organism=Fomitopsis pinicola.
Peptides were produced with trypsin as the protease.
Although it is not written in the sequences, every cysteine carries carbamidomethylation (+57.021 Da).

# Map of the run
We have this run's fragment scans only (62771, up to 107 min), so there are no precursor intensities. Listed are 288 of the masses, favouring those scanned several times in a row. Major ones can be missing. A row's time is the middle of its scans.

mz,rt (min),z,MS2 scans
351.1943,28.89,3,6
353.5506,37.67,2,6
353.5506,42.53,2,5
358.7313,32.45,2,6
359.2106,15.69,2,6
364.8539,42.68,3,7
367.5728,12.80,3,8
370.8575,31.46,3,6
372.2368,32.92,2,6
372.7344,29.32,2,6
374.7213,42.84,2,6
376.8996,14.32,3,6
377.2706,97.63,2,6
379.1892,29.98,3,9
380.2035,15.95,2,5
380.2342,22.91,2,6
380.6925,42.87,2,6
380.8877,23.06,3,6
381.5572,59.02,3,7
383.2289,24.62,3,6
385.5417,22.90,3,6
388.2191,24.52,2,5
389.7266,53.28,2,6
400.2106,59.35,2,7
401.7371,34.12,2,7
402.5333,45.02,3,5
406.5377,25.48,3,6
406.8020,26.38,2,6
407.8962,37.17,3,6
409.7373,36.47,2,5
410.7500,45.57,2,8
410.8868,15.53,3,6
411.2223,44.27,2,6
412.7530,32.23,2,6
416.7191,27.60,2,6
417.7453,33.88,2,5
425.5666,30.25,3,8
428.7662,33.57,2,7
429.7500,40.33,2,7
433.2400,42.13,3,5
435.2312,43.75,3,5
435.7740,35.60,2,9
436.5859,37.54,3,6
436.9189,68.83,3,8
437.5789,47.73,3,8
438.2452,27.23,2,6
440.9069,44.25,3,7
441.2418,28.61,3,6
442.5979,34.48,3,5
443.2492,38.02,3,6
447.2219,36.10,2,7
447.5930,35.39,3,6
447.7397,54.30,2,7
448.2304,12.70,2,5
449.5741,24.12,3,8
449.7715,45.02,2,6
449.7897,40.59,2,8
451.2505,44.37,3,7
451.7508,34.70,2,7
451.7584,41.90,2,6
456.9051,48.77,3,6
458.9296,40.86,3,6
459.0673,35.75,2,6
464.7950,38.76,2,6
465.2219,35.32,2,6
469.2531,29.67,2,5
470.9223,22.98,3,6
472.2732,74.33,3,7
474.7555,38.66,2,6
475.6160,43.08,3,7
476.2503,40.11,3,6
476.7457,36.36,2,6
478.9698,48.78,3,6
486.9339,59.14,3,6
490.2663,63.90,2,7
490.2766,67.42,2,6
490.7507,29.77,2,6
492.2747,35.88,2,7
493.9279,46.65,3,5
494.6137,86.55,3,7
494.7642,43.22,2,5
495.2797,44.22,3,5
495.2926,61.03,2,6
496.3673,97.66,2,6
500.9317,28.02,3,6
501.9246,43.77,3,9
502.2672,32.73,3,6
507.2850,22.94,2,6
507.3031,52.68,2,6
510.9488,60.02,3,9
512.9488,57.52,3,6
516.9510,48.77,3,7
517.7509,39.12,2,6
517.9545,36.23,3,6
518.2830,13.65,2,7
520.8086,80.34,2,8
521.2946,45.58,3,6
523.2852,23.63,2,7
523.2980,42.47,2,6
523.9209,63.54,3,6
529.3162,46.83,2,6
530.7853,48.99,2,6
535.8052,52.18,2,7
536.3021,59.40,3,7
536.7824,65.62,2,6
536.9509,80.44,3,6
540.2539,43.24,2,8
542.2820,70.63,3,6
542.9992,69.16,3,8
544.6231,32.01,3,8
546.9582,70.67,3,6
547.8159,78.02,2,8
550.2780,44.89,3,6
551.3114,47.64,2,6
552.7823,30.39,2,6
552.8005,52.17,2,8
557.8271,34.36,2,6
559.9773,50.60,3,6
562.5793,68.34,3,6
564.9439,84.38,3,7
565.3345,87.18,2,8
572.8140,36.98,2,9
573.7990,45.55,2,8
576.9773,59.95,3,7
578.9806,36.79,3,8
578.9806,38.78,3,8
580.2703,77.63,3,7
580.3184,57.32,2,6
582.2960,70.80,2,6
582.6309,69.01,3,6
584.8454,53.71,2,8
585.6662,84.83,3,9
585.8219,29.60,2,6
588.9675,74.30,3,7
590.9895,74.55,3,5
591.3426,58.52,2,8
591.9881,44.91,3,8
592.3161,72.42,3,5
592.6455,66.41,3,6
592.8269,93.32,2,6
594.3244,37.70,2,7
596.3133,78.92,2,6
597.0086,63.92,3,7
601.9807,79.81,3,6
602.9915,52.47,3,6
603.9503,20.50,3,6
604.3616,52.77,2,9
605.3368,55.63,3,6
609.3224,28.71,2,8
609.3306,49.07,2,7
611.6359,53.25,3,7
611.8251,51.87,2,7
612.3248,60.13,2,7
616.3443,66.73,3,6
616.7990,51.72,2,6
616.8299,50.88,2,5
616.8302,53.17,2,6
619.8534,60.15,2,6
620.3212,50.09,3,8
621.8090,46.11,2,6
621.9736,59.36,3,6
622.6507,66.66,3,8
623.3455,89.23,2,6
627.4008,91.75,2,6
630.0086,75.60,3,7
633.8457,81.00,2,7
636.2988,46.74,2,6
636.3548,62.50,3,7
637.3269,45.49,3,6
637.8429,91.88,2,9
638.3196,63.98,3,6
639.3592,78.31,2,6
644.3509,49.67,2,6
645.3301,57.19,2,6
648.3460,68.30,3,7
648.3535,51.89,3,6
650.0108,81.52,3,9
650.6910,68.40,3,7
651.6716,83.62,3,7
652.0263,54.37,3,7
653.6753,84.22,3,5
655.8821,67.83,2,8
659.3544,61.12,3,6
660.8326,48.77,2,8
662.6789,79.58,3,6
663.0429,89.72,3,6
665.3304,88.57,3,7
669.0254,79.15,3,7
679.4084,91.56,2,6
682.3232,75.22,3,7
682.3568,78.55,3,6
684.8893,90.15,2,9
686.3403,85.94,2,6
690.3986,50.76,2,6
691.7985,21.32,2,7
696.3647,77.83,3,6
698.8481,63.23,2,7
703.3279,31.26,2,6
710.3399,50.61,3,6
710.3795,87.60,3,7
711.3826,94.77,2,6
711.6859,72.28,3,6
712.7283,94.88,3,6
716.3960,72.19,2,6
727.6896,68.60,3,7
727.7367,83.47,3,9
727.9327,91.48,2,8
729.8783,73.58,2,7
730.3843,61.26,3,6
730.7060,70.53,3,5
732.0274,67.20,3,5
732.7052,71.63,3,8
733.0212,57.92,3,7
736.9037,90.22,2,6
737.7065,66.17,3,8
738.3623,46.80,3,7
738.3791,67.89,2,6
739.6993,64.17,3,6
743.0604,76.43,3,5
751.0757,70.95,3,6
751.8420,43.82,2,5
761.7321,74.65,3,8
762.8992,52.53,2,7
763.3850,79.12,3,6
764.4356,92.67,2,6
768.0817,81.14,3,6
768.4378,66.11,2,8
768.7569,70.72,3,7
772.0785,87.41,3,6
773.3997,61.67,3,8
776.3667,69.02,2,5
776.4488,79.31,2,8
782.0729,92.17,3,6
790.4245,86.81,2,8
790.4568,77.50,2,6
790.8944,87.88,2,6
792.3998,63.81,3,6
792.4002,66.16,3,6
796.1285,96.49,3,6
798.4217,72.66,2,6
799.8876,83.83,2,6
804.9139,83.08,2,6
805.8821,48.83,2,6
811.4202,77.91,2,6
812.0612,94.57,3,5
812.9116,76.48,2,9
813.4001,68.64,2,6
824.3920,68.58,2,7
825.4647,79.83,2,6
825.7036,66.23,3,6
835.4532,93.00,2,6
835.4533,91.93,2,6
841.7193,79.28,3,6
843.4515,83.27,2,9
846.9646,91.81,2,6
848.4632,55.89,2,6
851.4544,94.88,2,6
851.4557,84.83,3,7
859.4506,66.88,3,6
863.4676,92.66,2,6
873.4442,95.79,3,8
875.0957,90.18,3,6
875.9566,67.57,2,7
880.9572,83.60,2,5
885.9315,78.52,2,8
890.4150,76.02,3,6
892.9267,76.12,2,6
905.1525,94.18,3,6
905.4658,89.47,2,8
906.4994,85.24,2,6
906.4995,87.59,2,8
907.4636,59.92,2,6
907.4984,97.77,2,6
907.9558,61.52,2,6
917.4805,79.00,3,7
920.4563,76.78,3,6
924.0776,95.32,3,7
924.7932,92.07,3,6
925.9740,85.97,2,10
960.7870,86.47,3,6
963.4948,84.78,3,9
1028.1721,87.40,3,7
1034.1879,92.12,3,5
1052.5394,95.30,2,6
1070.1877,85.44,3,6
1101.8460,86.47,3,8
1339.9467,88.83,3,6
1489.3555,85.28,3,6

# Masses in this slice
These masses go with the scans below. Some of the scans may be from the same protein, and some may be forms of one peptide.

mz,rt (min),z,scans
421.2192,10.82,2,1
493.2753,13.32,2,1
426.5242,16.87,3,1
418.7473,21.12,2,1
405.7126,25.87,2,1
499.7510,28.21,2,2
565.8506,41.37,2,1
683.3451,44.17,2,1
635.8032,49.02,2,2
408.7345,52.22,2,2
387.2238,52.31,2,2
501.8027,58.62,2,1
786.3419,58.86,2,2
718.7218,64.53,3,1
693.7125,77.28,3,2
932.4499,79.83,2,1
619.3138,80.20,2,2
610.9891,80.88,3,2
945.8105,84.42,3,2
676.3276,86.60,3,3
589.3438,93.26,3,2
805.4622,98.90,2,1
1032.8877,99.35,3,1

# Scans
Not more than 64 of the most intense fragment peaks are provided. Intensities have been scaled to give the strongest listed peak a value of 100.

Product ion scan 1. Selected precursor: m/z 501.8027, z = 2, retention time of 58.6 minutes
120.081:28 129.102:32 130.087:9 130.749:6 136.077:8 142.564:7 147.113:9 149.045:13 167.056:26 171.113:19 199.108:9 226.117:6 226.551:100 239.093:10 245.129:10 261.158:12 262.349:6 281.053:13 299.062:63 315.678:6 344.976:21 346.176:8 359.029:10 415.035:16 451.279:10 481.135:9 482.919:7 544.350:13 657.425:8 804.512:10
Peaks accounted for:
m/z 129.102: y1-H2O
m/z 120.081: imm. F
m/z 171.113: a2
m/z 544.350: y5
m/z 261.158: y2
m/z 804.512: y7
m/z 451.279: y8++
m/z 147.113: y1
m/z 130.087: y1-NH3
m/z 199.108: b2
m/z 657.425: y6
m/z 346.176: b3
Assignment: TPFIVALNK
Posterior probability: 99%

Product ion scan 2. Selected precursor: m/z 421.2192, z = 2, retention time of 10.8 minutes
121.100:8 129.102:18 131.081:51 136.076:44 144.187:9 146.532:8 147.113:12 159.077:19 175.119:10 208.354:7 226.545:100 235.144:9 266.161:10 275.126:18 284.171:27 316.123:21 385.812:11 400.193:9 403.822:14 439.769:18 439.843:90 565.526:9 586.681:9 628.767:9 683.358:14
Peaks accounted for:
m/z 131.081: a2
m/z 136.076: imm. Y
m/z 284.171: y2
m/z 159.077: b2
m/z 129.102: y1-H2O
m/z 683.358: y5
m/z 147.113: y1
m/z 266.161: y2-H2O
Assignment: SAYVHHK
Posterior probability: 90%

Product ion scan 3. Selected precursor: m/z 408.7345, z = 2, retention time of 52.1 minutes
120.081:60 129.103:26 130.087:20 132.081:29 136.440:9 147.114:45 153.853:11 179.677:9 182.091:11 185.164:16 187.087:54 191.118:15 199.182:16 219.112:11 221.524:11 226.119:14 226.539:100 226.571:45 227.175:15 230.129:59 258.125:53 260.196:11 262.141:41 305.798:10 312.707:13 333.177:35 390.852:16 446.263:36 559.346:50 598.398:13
Peaks accounted for:
m/z 230.129: a2
m/z 258.125: b2
m/z 559.346: y5
m/z 147.114: y1
m/z 262.141: y2
m/z 446.263: y4
m/z 333.177: y3
m/z 129.103: y1-H2O
m/z 130.087: y1-NH3
Assignment: AWLLADK
Posterior probability: 99%

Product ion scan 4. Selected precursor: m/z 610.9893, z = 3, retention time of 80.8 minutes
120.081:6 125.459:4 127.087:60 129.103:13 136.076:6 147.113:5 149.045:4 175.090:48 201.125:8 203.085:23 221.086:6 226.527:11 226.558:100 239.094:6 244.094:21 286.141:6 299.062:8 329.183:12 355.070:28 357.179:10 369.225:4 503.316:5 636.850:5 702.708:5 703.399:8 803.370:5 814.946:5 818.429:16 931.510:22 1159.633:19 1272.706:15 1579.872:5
Peaks accounted for:
m/z 175.090: a2
m/z 203.085: b2
m/z 931.510: y8
m/z 244.094: int AGD
m/z 1159.633: y10
m/z 818.429: y7
m/z 1272.706: y11
m/z 129.103: y1-H2O
m/z 329.183: int AEK
m/z 357.179: int AGDI
m/z 703.399: y6
m/z 286.141: int GDI
m/z 636.850: y11++
m/z 503.316: y4
m/z 814.946: y15++
m/z 147.113: y1
Assignment: AMAGDIIDILDAEKVEK
Posterior probability: 99%

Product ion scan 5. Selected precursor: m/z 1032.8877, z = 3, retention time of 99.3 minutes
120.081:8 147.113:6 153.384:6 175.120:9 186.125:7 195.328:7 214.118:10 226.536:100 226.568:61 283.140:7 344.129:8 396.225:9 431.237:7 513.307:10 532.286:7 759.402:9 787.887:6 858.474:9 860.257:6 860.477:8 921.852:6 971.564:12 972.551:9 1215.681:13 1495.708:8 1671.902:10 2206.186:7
Peaks accounted for:
m/z 1215.681: y10
m/z 971.564: y8
m/z 513.307: b5
m/z 214.118: b2
m/z 1671.902: y14
m/z 759.402: y6
m/z 175.120: y1
m/z 858.474: y7
m/z 396.225: b4-H2O
m/z 344.129: int PDM
m/z 283.140: b3-H2O
m/z 431.237: y3
m/z 186.125: a2
m/z 532.286: y4
Assignment: NVSLVPTSAITGEGVPDMIMLLVNLTQQR
Posterior probability: 90%

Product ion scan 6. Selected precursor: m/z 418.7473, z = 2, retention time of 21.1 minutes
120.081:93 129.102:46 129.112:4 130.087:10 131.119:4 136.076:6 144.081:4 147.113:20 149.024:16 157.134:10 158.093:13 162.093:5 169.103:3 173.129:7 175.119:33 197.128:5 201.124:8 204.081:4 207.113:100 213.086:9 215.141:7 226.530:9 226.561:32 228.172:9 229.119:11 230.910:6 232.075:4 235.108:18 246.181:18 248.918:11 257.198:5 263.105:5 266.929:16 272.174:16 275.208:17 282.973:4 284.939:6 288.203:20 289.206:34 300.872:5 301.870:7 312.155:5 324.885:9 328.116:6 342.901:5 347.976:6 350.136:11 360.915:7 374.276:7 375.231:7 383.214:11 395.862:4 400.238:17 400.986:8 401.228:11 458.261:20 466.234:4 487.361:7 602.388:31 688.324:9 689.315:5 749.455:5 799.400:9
Peaks accounted for:
m/z 207.113: a2
m/z 120.081: imm. F
m/z 129.102: y1-H2O
m/z 602.388: y5
m/z 147.113: y1
m/z 235.108: b2
m/z 275.208: y2
m/z 350.136: b3
m/z 130.087: y1-NH3
m/z 375.231: y6++
m/z 374.276: y3
m/z 487.361: y4
m/z 257.198: y2-H2O
m/z 749.455: y6
Assignment: SFDIVKK
Posterior probability: 99%

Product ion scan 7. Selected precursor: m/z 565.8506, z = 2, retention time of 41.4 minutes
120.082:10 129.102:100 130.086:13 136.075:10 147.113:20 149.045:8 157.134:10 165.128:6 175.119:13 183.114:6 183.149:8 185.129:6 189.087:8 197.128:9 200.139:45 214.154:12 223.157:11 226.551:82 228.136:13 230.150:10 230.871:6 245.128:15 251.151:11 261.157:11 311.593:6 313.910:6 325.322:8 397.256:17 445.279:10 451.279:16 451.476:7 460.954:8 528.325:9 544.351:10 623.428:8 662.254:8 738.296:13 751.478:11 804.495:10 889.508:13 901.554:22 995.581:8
Relative to scan 1, the neutral mass is about 128.10 Da heavier. Shared peaks include that scan's y1, y2, y5, y7 and y8++.
Peaks accounted for:
m/z 129.102: y1-H2O
m/z 901.554: y8
m/z 147.113: y1
m/z 451.279: y8++
m/z 130.086: y1-NH3
m/z 261.157: y2
m/z 544.351: y5
m/z 804.495: y7
m/z 120.082: imm. F
m/z 230.150: b2
m/z 445.279: y4
Assignment: KTPFIVALNK
Posterior probability: 99%

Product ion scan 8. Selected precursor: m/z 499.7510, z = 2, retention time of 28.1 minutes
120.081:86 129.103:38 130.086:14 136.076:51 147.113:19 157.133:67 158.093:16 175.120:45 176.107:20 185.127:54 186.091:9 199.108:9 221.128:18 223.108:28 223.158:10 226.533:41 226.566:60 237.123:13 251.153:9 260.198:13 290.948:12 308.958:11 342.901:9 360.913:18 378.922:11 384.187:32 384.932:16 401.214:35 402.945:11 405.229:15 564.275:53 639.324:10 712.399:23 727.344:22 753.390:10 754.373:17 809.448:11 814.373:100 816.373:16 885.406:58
Peaks accounted for:
m/z 814.373: y6
m/z 157.133: a2
m/z 885.406: y7
m/z 185.127: b2
m/z 564.275: y4
m/z 136.076: imm. Y
m/z 175.120: y1
m/z 401.214: y3
m/z 384.187: y3-NH3
m/z 727.344: y5
m/z 158.093: y1-NH3
Assignment: LASYYPER
Posterior probability: 99%

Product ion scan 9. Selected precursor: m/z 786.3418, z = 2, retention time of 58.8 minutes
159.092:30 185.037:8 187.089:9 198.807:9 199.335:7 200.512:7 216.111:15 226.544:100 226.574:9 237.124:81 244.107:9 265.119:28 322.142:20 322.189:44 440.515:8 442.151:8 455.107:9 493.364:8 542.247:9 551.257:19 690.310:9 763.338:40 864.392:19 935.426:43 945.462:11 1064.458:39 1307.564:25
Peaks accounted for:
m/z 237.124: a2
m/z 322.189: y2
m/z 935.426: y8
m/z 763.338: y6
m/z 1064.458: y9
m/z 159.092: imm. W
m/z 265.119: b2
m/z 1307.564: y11
m/z 322.142: b3
m/z 864.392: y7
m/z 551.257: y4
m/z 244.107: int GW
Assignment: TYGWEATPDNDFR
Posterior probability: 99%

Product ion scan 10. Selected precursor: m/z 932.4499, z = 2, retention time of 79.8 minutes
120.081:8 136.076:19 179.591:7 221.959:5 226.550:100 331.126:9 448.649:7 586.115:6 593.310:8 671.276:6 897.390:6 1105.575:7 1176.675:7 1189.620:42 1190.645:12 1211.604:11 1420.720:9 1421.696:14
Peaks accounted for: none
Assignment: no reliable match

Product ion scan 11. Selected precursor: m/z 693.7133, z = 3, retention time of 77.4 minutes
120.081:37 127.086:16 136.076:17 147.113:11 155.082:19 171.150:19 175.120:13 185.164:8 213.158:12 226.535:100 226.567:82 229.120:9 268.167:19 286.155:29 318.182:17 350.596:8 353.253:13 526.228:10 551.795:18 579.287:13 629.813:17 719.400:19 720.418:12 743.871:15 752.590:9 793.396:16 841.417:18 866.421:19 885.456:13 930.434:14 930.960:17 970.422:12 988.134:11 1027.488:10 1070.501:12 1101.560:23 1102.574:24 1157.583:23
Peaks accounted for:
m/z 120.081: imm. F
m/z 1157.583: y10
m/z 866.421: y7
m/z 268.167: b3
m/z 841.417: y15-NH3++
m/z 629.813: y11++
m/z 793.396: y14++
m/z 743.871: y13++
m/z 579.287: y10++
m/z 175.120: y1
Assignment: IPGLLVIDTPGHESFTNLR
Posterior probability: 90%

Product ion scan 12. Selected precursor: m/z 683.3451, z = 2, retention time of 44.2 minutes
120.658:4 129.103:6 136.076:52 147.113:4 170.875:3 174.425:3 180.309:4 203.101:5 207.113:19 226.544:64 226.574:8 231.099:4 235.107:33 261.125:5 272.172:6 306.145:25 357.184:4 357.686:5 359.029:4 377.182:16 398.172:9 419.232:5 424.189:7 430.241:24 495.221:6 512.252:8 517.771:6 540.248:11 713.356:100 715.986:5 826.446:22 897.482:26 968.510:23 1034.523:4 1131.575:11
Peaks accounted for:
m/z 713.356: y7
m/z 136.076: imm. Y
m/z 235.107: b2
m/z 897.482: y9
m/z 306.145: int AYA
m/z 430.241: y4
m/z 968.510: y10
m/z 826.446: y8
m/z 207.113: a2
m/z 377.182: int AYAA
m/z 540.248: b5
m/z 1131.575: y11
m/z 398.172: b3
m/z 512.252: a5
m/z 272.172: y2
m/z 419.232: int YAAI
m/z 357.184: y7++
Assignment: YAYAAIPADGTPR
Posterior probability: 70%
Alternatives: YAYAAIPAEGSPR, 25%
Different peptides fit this precursor.

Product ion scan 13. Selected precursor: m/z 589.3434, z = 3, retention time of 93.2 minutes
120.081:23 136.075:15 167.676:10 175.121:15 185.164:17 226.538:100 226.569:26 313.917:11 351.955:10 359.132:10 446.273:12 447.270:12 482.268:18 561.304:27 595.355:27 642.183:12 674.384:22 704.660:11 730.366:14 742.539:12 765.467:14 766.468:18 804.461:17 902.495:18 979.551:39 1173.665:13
Peaks accounted for:
m/z 979.551: b9
m/z 595.355: b5
m/z 561.304: y5
m/z 674.384: y6
m/z 902.495: y8
m/z 482.268: b4
m/z 175.121: y1
m/z 765.467: b7
m/z 446.273: y4
Assignment: RDPIILGVDILDGTLR
Posterior probability: 99%

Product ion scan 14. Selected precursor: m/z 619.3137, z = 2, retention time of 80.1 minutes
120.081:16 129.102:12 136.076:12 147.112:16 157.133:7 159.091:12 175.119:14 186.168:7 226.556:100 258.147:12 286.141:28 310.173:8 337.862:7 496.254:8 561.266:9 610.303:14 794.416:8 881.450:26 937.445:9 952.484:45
Peaks accounted for:
m/z 952.484: y8
m/z 286.141: b3
m/z 881.450: y7
m/z 147.112: y1
m/z 610.303: y4
m/z 258.147: a3
m/z 136.076: imm. Y
m/z 129.102: y1-H2O
m/z 159.091: imm. W
m/z 496.254: y3
m/z 310.173: y2
m/z 794.416: y6
Assignment: DGIASALNWYK
Posterior probability: 99%

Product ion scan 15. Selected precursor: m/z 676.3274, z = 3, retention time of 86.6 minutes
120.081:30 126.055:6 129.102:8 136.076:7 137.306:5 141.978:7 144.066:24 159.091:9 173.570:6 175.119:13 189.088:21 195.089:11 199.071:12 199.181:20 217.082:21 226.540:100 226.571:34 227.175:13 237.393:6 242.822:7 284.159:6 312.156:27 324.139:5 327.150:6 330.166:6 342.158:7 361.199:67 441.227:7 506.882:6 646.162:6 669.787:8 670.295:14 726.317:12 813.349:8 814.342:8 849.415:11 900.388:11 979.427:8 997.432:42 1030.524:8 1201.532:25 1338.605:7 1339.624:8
Peaks accounted for:
m/z 361.199: y2
m/z 997.432: y8
m/z 120.081: imm. F
m/z 312.156: b3-H2O
m/z 1201.532: y10
m/z 189.088: a2
m/z 217.082: b2
m/z 199.181: int LL-CO
m/z 227.175: int LL
m/z 175.119: y1
m/z 199.071: b2-H2O
m/z 726.317: y5
m/z 849.415: y14++
m/z 900.388: y7
m/z 195.089: int HG
m/z 159.091: imm. W
m/z 669.787: y11++
m/z 979.427: y8-H2O
m/z 813.349: y6
m/z 1030.524: b9
m/z 1338.605: y11
m/z 136.076: imm. Y
m/z 342.158: int HGF
m/z 441.227: int FVHG
m/z 330.166: b3
Assignment: DTLLFVHGFPSSSYDWR
Posterior probability: 99%

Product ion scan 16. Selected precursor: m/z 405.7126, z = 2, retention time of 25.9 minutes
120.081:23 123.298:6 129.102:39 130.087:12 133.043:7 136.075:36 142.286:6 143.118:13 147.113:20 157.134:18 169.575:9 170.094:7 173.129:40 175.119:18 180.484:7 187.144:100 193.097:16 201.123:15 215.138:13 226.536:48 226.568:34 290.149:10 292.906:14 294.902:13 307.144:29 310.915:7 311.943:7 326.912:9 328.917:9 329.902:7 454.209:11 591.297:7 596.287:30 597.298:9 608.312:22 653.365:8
Peaks accounted for:
m/z 187.144: a2
m/z 129.102: y1-H2O
m/z 596.287: y5
m/z 307.144: y2
m/z 120.081: imm. F
m/z 147.113: y1
m/z 215.138: b2
m/z 130.087: y1-NH3
m/z 454.209: y3
m/z 290.149: int AAF
m/z 133.043: imm. C(cam)
Assignment: TIAAFCK
Posterior probability: 90%

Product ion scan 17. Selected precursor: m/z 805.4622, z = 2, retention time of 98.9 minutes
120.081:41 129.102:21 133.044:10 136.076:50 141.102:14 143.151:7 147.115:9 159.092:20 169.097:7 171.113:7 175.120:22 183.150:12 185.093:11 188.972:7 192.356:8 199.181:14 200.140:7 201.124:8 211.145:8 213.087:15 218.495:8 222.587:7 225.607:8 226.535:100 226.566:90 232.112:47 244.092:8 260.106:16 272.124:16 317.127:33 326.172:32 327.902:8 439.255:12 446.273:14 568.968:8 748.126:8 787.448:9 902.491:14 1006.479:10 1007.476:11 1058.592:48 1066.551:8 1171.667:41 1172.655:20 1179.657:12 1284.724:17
Against scan 13, this peptide measures about 156.10 Da lighter. Shared peaks include scan 13's y1, y4 and y8. Moved by the same mass: scan 13's b4 to 326.172 (b3 here), b5 to 439.255 (b4 here).
Peaks accounted for:
m/z 1058.592: y10
m/z 1171.667: y11
m/z 326.172: b3
m/z 175.120: y1
m/z 272.124: int GVD
m/z 213.087: b2
m/z 446.273: y4
m/z 902.491: y8
m/z 439.255: b4
m/z 185.093: a2
Assignment: DPIILGVDILDGTLR
Posterior probability: 99%

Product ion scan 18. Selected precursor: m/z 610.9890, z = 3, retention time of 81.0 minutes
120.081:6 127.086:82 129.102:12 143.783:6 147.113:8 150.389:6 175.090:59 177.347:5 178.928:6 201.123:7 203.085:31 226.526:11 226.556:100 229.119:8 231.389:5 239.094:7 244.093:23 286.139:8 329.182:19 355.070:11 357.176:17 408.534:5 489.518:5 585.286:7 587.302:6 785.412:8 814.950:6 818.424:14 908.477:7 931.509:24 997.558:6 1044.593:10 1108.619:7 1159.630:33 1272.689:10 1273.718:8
The same precursor as scan 4 and at about the same time. Recurring here: that scan's b2, y1, y7, y8, y10, y11 and y15++.
Peaks accounted for:
m/z 175.090: a2
m/z 1159.630: y10
m/z 203.085: b2
m/z 931.509: y8
m/z 244.093: int AGD
m/z 329.182: int AEK
m/z 357.176: int AGDI
m/z 818.424: y7
m/z 129.102: y1-H2O
m/z 1272.689: y11
m/z 1044.593: y9
m/z 286.139: int GDI
m/z 147.113: y1
m/z 814.950: y15++
Assignment: AMAGDIIDILDAEKVEK
Posterior probability: 90%

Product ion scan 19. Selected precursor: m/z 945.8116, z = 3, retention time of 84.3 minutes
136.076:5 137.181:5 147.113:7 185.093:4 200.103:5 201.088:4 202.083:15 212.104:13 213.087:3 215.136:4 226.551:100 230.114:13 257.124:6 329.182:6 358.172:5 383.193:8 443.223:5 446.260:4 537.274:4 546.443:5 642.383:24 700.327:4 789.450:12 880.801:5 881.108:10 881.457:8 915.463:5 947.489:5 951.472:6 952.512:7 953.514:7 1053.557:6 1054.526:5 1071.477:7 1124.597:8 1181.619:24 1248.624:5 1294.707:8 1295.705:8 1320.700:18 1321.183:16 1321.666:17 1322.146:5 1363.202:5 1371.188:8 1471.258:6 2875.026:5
Peaks accounted for:
m/z 642.383: y6
m/z 1181.619: y11
m/z 230.114: b2
m/z 212.104: b2-H2O
m/z 789.450: y7
m/z 1295.705: y12 isotope
m/z 1294.707: y12
m/z 383.193: int PVDA
m/z 1124.597: y10
m/z 953.514: y8 isotope
m/z 1071.477: b11
m/z 952.512: y8
m/z 147.113: y1
m/z 1053.557: y9
m/z 329.182: int GGIT
m/z 358.172: int TQQ
m/z 443.223: b4
m/z 136.076: imm. Y
m/z 700.327: b6
m/z 446.260: y4
m/z 213.087: b2-NH3
Assignment: QTNVQEGEAGGITQQIGATYFPVDAIK
Posterior probability: 98%

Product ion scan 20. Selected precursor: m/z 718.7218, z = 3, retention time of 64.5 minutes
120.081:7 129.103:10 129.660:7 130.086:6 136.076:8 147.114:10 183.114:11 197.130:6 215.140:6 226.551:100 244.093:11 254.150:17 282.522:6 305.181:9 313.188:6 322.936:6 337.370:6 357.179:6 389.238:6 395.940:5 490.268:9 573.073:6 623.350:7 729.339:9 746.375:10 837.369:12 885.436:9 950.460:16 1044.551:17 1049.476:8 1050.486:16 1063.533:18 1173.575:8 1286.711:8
Peaks accounted for:
m/z 1044.551: y10
m/z 129.103: y1-H2O
m/z 746.375: y7
m/z 147.114: y1
m/z 490.268: y5
m/z 729.339: y7-NH3
m/z 305.181: y3
m/z 1173.575: y11
m/z 623.350: b7-H2O
m/z 313.188: b3
m/z 130.086: y1-NH3
Assignment: QALLASGVQIEGLQQQGQASK
Posterior probability: 90%

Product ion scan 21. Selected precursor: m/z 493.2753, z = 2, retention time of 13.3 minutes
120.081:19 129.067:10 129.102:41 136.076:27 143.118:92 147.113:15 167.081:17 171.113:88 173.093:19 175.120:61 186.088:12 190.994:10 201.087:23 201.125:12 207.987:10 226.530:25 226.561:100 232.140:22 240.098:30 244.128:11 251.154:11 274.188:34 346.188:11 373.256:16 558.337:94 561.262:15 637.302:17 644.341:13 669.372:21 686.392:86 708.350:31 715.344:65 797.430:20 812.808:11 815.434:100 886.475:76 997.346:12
Peaks accounted for:
m/z 815.434: y7
m/z 558.337: y5
m/z 143.118: a2
m/z 171.113: b2
m/z 686.392: y6
m/z 886.475: y8
m/z 175.120: y1
m/z 274.188: y2
m/z 201.087: int AE
m/z 669.372: y6-NH3
m/z 797.430: y7-H2O
m/z 173.093: int AE-CO
m/z 373.256: y3
m/z 186.088: int QG
Assignment: VAEQGQVVR
Posterior probability: 99%

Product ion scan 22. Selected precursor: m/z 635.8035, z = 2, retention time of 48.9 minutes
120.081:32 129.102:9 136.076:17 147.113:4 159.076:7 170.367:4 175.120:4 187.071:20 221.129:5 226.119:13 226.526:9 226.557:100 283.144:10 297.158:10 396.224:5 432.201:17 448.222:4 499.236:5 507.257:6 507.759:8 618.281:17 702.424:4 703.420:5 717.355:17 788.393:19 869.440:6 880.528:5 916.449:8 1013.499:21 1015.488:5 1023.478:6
Peaks accounted for:
m/z 1013.499: y8
m/z 187.071: b2
m/z 788.393: y6
m/z 618.281: y4
m/z 432.201: y3
m/z 717.355: y5
m/z 297.158: int APQ
m/z 916.449: y7
m/z 159.076: a2
m/z 507.257: y8++
m/z 396.224: int PQAV
m/z 175.120: y1
Assignment: DAAPQAVWPCR
Posterior probability: 99%

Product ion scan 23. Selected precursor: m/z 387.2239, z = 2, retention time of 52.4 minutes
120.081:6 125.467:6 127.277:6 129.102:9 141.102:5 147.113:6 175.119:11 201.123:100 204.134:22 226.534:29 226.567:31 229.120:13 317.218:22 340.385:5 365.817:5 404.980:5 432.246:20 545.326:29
Peaks accounted for:
m/z 201.123: a2
m/z 545.326: y5
m/z 204.134: y2
m/z 317.218: y3
m/z 432.246: y4
m/z 229.120: b2
m/z 129.102: y1-H2O
m/z 147.113: y1
Assignment: DIIDLGK
Posterior probability: 90%

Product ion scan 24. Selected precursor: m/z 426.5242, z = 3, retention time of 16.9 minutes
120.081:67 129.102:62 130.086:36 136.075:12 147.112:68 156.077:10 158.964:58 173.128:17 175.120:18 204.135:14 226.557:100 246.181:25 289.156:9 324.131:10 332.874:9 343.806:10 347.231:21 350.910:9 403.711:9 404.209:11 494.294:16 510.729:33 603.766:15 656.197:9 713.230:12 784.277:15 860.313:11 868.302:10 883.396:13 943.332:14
Peaks accounted for:
m/z 147.112: y1
m/z 120.081: imm. F
m/z 129.102: y1-H2O
m/z 130.086: y1-NH3
m/z 510.729: y8++
m/z 246.181: y2
m/z 347.231: y3
m/z 494.294: y4
m/z 603.766: y10++
m/z 784.277: b7
m/z 883.396: y7
m/z 324.131: int GEH
Assignment: AGEHCNDFTVK
Posterior probability: 99%

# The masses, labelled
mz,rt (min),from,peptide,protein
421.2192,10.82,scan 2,SAYVHHK,Eukaryotic translation initiation factor 5B (S8DXM8)
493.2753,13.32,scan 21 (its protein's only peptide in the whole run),VAEQGQVVR,methionine--tRNA ligase (A0A165TKU4) (rests on one peptide)
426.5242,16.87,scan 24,AGEHCNDFTVK,AB hydrolase-1 domain-containing protein (S8F1X6)
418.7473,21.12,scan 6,SFDIVKK,Eukaryotic translation initiation factor 5B (S8DXM8)
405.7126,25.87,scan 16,TIAAFCK,Eukaryotic translation initiation factor 5B (S8DXM8)
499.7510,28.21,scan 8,LASYYPER,AB hydrolase-1 domain-containing protein (S8F1X6)
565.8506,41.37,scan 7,KTPFIVALNK,Eukaryotic translation initiation factor 5B (S8DXM8)
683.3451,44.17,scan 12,YAYAAIPADGTPR (uncertain),"AB hydrolase-1 domain-containing protein (S8F1X6), if the peptide is right"
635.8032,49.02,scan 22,DAAPQAVWPCR,Eukaryotic translation initiation factor 5B (S8DXM8)
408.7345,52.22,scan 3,AWLLADK,AB hydrolase-1 domain-containing protein (S8F1X6)
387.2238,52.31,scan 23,DIIDLGK,Eukaryotic translation initiation factor 5B (S8DXM8)
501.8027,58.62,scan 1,TPFIVALNK,Eukaryotic translation initiation factor 5B (S8DXM8)
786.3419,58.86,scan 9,TYGWEATPDNDFR,Eukaryotic translation initiation factor 5B (S8DXM8)
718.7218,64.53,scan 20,QALLASGVQIEGLQQQGQASK,Eukaryotic translation initiation factor 5B (S8DXM8)
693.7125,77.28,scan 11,IPGLLVIDTPGHESFTNLR,Eukaryotic translation initiation factor 5B (S8DXM8)
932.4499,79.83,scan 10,unlabelled,-
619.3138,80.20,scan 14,DGIASALNWYK,AB hydrolase-1 domain-containing protein (S8F1X6)
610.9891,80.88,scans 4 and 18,AMAGDIIDILDAEKVEK,AB hydrolase-1 domain-containing protein (S8F1X6)
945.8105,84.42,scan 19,QTNVQEGEAGGITQQIGATYFPVDAIK,Eukaryotic translation initiation factor 5B (S8DXM8)
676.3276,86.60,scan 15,DTLLFVHGFPSSSYDWR,AB hydrolase-1 domain-containing protein (S8F1X6)
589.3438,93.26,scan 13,RDPIILGVDILDGTLR,Eukaryotic translation initiation factor 5B (S8DXM8)
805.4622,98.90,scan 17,DPIILGVDILDGTLR,Eukaryotic translation initiation factor 5B (S8DXM8)
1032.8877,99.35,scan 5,NVSLVPTSAITGEGVPDMIMLLVNLTQQR,Eukaryotic translation initiation factor 5B (S8DXM8)

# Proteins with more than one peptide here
- Scans 1, 2, 5, 6, 7, 9, 11, 13, 16, 17, 19, 20, 22 and 23: 14 peptides of Eukaryotic translation initiation factor 5B (FOMPIDRAFT_1038351, S8DXM8, Fomitopsis schrenkii). These scans cover residues 386-406, 652-678, 694-712, 747-756, 760-772, 816-844, 916-922, 1082-1092, 1095-1117, 1135-1141 and 1151-1157 of its 1754 residues.
- Scans 3, 4, 8, 14, 15, 18 and 24: 6 peptides of AB hydrolase-1 domain-containing protein (FOMPIDRAFT_1131812, S8F1X6, Fomitopsis schrenkii). These scans cover residues 30-46, 83-99, 115-122, 204-210, 233-243 and 286-296 of its 327 residues. Scan 12 may belong here too.